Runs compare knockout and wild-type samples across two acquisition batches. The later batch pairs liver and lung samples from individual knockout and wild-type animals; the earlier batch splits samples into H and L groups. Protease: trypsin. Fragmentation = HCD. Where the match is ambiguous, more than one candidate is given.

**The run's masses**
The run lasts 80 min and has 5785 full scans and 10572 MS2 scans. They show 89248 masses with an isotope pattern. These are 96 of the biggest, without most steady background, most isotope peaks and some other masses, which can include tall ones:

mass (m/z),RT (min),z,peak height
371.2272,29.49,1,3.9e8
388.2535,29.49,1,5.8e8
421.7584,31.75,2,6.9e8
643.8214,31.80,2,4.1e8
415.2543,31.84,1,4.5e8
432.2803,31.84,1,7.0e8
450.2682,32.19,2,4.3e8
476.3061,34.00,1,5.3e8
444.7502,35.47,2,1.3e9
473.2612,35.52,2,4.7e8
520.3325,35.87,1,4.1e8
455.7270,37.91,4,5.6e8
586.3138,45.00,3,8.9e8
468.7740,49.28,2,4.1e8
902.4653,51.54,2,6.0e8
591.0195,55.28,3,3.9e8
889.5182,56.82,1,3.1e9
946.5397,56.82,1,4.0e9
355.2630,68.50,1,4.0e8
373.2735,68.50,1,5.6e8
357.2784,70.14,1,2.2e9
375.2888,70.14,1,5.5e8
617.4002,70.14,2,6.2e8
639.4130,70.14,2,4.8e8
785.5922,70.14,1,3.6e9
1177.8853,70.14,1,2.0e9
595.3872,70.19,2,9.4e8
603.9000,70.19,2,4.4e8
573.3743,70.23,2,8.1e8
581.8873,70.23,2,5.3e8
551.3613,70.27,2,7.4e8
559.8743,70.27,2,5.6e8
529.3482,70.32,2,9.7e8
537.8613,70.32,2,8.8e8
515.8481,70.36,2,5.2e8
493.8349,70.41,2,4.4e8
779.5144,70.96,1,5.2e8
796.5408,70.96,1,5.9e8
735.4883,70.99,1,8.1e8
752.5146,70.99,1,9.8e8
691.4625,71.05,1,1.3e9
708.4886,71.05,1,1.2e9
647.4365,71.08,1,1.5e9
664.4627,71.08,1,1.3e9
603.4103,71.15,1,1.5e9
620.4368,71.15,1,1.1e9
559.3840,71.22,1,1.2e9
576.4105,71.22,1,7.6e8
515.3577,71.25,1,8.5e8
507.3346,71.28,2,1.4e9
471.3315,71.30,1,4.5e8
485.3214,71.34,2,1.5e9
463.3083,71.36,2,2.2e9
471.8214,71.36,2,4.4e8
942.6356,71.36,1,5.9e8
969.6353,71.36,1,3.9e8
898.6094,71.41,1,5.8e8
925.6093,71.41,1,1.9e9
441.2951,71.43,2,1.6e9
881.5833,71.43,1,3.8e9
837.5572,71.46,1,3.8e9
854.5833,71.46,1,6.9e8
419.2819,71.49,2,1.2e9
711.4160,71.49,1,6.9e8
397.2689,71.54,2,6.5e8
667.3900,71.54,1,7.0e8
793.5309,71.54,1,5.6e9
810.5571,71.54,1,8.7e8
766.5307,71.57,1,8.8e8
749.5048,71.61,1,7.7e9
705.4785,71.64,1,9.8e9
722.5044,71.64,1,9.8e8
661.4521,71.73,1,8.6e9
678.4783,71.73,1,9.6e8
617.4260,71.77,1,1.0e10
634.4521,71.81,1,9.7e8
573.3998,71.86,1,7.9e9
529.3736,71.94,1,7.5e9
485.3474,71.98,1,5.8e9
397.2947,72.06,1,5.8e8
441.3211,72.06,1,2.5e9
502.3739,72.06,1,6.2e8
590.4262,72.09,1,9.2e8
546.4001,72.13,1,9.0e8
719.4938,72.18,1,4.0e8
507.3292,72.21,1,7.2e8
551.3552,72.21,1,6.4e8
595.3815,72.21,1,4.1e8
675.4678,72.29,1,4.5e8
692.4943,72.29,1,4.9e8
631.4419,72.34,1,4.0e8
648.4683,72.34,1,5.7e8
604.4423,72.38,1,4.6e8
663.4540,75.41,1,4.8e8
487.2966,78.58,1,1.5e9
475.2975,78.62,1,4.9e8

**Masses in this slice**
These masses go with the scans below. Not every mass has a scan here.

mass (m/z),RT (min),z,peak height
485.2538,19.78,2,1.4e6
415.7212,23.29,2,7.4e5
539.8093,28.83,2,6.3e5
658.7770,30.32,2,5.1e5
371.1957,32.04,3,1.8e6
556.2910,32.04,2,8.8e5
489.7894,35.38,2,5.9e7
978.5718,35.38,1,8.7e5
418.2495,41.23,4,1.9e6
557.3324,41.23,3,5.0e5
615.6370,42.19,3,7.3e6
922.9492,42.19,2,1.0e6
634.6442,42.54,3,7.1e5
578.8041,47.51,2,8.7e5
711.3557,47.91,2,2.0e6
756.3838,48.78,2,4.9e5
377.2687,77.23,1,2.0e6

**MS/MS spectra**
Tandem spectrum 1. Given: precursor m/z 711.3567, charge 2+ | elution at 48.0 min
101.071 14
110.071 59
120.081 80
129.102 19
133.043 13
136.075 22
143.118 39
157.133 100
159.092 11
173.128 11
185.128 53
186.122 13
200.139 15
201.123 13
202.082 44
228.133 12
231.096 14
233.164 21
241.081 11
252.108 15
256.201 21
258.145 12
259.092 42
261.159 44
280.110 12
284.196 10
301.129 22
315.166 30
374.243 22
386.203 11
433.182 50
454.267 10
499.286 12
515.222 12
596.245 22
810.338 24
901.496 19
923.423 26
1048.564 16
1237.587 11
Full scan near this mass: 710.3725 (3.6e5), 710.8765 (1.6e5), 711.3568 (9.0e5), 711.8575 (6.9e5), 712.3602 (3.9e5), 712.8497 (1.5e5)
Proposed sequence: ALSNLIDVYHNY [very high]
Interpreted peaks: 157.133 (a2), 110.071 (immonium H), 185.128 (b2), 433.182 (y3), 315.166 (int(LSN)), 923.423 (y7), 810.338 (y6), 596.245 (y4), 136.075 (immonium Y), 499.286 (b5), 515.222 (int(DVYH)), 386.203 (b4), 1237.587 (y10)

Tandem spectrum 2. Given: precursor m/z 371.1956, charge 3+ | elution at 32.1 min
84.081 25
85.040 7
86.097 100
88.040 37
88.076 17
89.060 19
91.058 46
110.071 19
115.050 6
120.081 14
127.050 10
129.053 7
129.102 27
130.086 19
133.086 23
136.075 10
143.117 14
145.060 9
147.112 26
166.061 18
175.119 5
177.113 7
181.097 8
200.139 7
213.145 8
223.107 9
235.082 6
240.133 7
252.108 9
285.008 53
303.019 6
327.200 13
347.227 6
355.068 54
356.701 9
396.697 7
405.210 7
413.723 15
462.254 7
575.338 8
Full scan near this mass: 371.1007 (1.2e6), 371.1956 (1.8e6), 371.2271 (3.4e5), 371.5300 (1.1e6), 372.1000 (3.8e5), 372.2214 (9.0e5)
Proposed sequence: DGLNHLDSLK [very high]
Interpreted peaks: 86.097 (immonium L/I), 88.040 (a1), 129.102 (y1-H2O), 147.112 (y1), 84.081 (immonium K-NH3), 130.086 (y1-NH3), 110.071 (immonium H), 413.723 (y7^2), 145.060 (a2), 356.701 (y6^2), 575.338 (y5), 462.254 (y4), 405.210 (y7-NH3^2), 347.227 (y3)

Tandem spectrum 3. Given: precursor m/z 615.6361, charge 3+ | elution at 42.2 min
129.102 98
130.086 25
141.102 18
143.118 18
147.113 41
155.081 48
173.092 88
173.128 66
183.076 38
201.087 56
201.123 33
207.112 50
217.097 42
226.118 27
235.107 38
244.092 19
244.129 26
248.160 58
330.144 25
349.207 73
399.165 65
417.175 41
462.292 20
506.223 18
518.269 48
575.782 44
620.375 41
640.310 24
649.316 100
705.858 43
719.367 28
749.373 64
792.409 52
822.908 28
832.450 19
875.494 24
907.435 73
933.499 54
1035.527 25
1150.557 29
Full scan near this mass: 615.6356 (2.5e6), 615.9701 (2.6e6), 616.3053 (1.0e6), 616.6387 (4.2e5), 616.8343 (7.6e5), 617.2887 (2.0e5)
Proposed sequence: EAFSLFDKDGDGTITTK [very high]
Interpreted peaks: 649.316 (y12^2), 129.102 (y1-H2O), 173.092 (a2), 349.207 (y3), 907.435 (y9), 173.128 (int(SL-CO)), 749.373 (y14^2), 248.160 (y2), 201.087 (b2), 792.409 (y8), 207.112 (int(FS-CO)), 518.269 (y10^2), 575.782 (y11^2), 705.858 (y13^2), 217.097 (int(FS-H2O)), 417.175 (b4-H2O), 147.113 (y1), 235.107 (int(FS)), 183.076 (b2-H2O), 201.123 (int(SL)), 1150.557 (y11), 822.908 (y15^2), 244.129 (int(DK)), 130.086 (y1-NH3), 330.144 (b3-H2O), 1035.527 (y10), 640.310 (y12-H2O^2), 462.292 (y4), 506.223 (int(FDKD))

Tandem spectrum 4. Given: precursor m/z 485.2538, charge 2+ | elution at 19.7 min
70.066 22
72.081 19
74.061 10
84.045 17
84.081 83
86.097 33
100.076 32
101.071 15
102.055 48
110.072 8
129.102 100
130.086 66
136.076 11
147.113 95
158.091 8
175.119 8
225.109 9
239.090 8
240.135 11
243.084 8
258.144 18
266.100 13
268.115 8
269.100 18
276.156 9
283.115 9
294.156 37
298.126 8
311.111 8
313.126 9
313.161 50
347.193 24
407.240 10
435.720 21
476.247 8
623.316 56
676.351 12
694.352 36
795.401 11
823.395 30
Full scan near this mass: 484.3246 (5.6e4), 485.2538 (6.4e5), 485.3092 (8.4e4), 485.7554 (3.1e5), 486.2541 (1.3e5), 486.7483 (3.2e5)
Proposed sequence: VH(+57.02)LTDAEK [low]; (+57.02)-VHLTDAEK [very low]
Localization is not certain.
Interpreted peaks (best match): 129.102 (y1-H2O), 147.113 (y1), 84.081 (immonium K-NH3), 130.086 (y1-NH3), 623.316 (b5), 102.055 (immonium E), 294.156 (b2), 694.352 (b6), 86.097 (immonium L/I), 823.395 (b7), 347.193 (y3), 435.720 (y7^2), 72.081 (immonium V), 258.144 (y2-H2O), 84.045 (immonium E-H2O), 676.351 (y6), 795.401 (a7), 74.061 (immonium T), 407.240 (b3), 276.156 (y2), 110.072 (immonium H), 476.247 (precursor-H2O^2)

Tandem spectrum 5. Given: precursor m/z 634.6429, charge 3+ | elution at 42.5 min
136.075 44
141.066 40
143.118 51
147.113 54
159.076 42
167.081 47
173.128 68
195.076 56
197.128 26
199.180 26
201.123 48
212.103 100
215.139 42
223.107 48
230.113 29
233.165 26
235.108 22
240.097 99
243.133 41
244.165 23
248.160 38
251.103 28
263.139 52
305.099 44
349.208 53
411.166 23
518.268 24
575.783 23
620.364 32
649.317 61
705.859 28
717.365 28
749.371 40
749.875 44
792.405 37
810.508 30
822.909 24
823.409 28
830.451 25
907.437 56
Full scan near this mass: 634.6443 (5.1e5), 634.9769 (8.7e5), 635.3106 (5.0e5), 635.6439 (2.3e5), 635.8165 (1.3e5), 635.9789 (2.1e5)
Relative to scan 3, the neutral mass is about 57.02 Da heavier. Recurring here: that scan's y8, y9, y10^2, y11^2, y12^2, y13^2, y14^2 and y15^2.
Proposed sequence: (+57.02)-EAFSLFDKDGDGTITTK [low]; E(+57.02)AFSLFDKDGDGTITTK [very low]
Localization is not certain.
Interpreted peaks (best match): 240.097 (b2-H2O), 173.128 (int(SL-CO)), 649.317 (y12^2), 907.437 (y9), 147.113 (y1), 349.208 (y3), 201.123 (int(SL)), 749.875 (y14^2 iso1), 159.076 (a1), 215.139 (int(TI)), 749.371 (y14^2), 248.160 (y2), 792.405 (y8), 620.364 (y6), 230.113 (a2), 705.859 (y13^2), 823.409 (y15^2 iso1), 197.128 (int(TI-H2O)), 822.909 (y15^2), 518.268 (y10^2), 575.783 (y11^2), 235.108 (int(FS))

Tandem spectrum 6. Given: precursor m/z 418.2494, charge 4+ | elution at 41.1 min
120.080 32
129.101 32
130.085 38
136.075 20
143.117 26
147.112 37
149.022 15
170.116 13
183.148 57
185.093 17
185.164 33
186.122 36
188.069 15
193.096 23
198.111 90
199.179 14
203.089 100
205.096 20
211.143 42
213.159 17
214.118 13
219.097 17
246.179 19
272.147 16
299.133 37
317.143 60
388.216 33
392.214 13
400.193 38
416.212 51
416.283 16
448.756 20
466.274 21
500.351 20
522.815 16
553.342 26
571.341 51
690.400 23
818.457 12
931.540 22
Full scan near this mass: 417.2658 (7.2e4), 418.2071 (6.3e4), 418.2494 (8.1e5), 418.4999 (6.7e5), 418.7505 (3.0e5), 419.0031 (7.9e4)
Proposed sequence: TTNVLPLLQHHGLVK [very high]
Interpreted peaks: 317.143 (b3), 571.341 (y10^2), 416.212 (b4), 130.085 (y1-NH3), 147.112 (y1), 299.133 (b3-H2O), 388.216 (a4), 129.101 (y1-H2O), 553.342 (y5), 690.400 (y6), 931.540 (y8), 466.274 (y8^2), 246.179 (y2), 185.093 (b2-H2O), 416.283 (y4), 522.815 (y9^2), 818.457 (y7)

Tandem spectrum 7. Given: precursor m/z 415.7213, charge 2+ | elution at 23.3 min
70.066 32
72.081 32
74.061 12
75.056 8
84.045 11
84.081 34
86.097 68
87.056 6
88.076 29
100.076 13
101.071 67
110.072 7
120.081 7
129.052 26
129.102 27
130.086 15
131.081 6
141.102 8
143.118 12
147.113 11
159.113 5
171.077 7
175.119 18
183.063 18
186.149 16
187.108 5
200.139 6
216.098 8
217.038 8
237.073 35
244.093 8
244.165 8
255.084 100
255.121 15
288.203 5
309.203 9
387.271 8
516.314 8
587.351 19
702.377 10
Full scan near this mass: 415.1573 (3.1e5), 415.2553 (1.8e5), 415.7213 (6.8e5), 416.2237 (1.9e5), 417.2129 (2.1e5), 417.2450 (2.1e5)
Proposed sequence: (+57.02)-ADAEVLR [moderate]
Interpreted peaks: 86.097 (immonium L/I), 101.071 (a1), 72.081 (immonium V), 587.351 (y5), 175.119 (y1), 84.045 (immonium E-H2O), 702.377 (y6), 387.271 (y3), 516.314 (y4), 216.098 (a2), 244.093 (b2), 288.203 (y2)

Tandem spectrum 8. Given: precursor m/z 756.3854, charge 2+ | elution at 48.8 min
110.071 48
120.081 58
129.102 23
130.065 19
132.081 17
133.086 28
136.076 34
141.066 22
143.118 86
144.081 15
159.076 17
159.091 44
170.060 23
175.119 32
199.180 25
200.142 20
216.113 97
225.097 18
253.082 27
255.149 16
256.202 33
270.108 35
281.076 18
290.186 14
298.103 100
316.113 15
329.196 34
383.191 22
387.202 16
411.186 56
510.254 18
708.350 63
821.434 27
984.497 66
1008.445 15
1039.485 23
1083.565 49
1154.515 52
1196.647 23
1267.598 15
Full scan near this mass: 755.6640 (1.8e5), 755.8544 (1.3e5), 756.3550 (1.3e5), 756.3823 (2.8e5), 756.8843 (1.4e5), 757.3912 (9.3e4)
Proposed sequence: EE(+57.02)IVYLPC(+57.02)IYR [low]; E(+57.02)EIVYLPC(+57.02)IYR [very low]; (+57.02)-EEIVYLPC(+57.02)IYR [very low]
Localization is not certain.
Interpreted peaks (best match): 298.103 (b2-H2O), 984.497 (y7), 708.350 (y5), 411.186 (b3-H2O), 1083.565 (y8), 136.076 (immonium Y), 175.119 (y1), 821.434 (y6), 1196.647 (y9), 510.254 (b4-H2O), 316.113 (b2)

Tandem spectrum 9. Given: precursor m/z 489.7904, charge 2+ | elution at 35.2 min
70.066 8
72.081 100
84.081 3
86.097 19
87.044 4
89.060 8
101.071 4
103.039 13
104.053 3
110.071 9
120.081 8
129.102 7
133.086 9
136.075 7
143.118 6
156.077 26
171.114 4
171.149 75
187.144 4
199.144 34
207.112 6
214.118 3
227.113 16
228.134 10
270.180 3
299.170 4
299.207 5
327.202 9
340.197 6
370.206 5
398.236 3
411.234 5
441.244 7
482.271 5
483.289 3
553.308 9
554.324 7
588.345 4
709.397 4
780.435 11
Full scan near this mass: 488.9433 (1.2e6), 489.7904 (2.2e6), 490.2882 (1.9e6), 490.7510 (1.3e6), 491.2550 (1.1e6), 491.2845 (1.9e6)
Proposed sequence: VVAGVAAALAH [very high]
Interpreted peaks: 72.081 (immonium V), 171.149 (a2), 199.144 (b2), 156.077 (y1), 86.097 (immonium L/I), 227.113 (y2), 780.435 (y9), 228.134 (int(VAG)), 327.202 (b4), 553.308 (y6), 110.071 (immonium H), 340.197 (y3), 143.118 (int(VA-CO)), 482.271 (y5), 411.234 (y4), 299.207 (a4), 709.397 (y8), 299.170 (int(AGVA)), 171.114 (int(VA)), 214.118 (int(AAA)), 270.180 (b3)

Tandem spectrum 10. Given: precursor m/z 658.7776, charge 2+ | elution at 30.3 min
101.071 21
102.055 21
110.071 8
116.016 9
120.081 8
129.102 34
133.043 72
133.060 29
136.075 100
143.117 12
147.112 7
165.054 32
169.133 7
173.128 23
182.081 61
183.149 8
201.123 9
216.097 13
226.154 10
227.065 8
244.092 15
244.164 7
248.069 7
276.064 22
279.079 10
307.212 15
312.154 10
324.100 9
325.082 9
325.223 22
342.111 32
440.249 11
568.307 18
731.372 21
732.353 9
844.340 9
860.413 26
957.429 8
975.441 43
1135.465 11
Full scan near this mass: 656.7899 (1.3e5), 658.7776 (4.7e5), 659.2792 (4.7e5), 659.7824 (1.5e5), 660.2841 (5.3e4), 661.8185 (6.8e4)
Proposed sequence: KPVDQYEDC(+57.02)Y [very high]
Interpreted peaks: 136.075 (immonium Y), 133.043 (immonium C(cam)), 182.081 (y1), 975.441 (b8), 342.111 (y2), 860.413 (b7), 276.064 (int(DC(+57.02))), 325.223 (b3), 101.071 (immonium Q), 731.372 (b6), 102.055 (immonium E), 568.307 (b5), 307.212 (b3-H2O), 244.092 (int(DQ)), 216.097 (int(DQ-CO)), 440.249 (b4), 1135.465 (b9), 226.154 (b2), 312.154 (int(PVD)), 324.100 (y2-H2O), 957.429 (b8-H2O), 248.069 (int(DC(+57.02)-CO))

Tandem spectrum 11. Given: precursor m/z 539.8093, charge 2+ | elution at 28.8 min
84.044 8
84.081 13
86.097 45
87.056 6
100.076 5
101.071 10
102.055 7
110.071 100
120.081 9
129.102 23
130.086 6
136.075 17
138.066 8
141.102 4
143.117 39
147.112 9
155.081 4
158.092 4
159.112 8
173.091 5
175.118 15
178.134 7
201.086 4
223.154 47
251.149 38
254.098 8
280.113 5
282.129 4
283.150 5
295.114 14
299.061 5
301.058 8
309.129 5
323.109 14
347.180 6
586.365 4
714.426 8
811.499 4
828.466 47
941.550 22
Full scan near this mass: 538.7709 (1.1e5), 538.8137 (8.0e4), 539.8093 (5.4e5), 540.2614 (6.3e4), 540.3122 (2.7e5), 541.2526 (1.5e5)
Proposed sequence: HLNQLQGLR [very high]
Interpreted peaks: 110.071 (immonium H), 828.466 (y7), 223.154 (a2), 86.097 (immonium L/I), 251.149 (b2), 941.550 (y8), 175.118 (y1), 101.071 (immonium Q), 84.044 (immonium Q-NH3), 714.426 (y6), 87.056 (immonium N), 347.180 (b3-H2O), 586.365 (y5), 158.092 (y1-NH3)

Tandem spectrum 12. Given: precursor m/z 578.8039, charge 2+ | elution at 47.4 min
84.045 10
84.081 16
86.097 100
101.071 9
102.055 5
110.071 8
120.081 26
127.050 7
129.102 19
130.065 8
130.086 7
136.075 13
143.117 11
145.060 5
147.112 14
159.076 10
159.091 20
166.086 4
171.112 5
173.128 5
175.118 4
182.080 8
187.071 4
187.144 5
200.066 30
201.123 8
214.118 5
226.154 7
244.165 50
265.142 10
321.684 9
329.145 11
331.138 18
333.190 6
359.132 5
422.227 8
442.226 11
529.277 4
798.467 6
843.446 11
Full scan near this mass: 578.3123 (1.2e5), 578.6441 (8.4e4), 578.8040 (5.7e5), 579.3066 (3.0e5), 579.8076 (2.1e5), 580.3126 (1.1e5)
Proposed sequence: (+57.02)-DWNVDLIPK [very low]
Interpreted peaks: 86.097 (immonium L/I), 244.165 (y2), 159.091 (immonium W), 129.102 (y1-H2O), 331.138 (a2), 84.081 (immonium K-NH3), 147.112 (y1), 442.226 (int(NVDL)), 329.145 (int(NVD)), 130.086 (y1-NH3), 226.154 (y2-H2O), 798.467 (y7), 214.118 (int(NV)), 359.132 (b2), 145.060 (a1)

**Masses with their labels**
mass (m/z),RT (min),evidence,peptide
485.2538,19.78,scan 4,VH(+57.02)LTDAEK (site uncertain)
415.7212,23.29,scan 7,(+57.02)-ADAEVLR (uncertain)
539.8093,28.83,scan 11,HLNQLQGLR
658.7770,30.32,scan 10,KPVDQYEDC(+57.02)Y
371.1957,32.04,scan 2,DGLNHLDSLK
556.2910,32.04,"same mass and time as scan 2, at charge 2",DGLNHLDSLK
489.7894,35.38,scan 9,VVAGVAAALAH
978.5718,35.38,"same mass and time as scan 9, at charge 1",VVAGVAAALAH
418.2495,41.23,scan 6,TTNVLPLLQHHGLVK
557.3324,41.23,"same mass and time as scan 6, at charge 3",TTNVLPLLQHHGLVK
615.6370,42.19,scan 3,EAFSLFDKDGDGTITTK
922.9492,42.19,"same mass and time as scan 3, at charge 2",EAFSLFDKDGDGTITTK
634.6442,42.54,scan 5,(+57.02)-EAFSLFDKDGDGTITTK (uncertain)
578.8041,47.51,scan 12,(+57.02)-DWNVDLIPK (only a guess)
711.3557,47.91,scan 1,ALSNLIDVYHNY
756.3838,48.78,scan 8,EE(+57.02)IVYLPC(+57.02)IYR (only a guess)
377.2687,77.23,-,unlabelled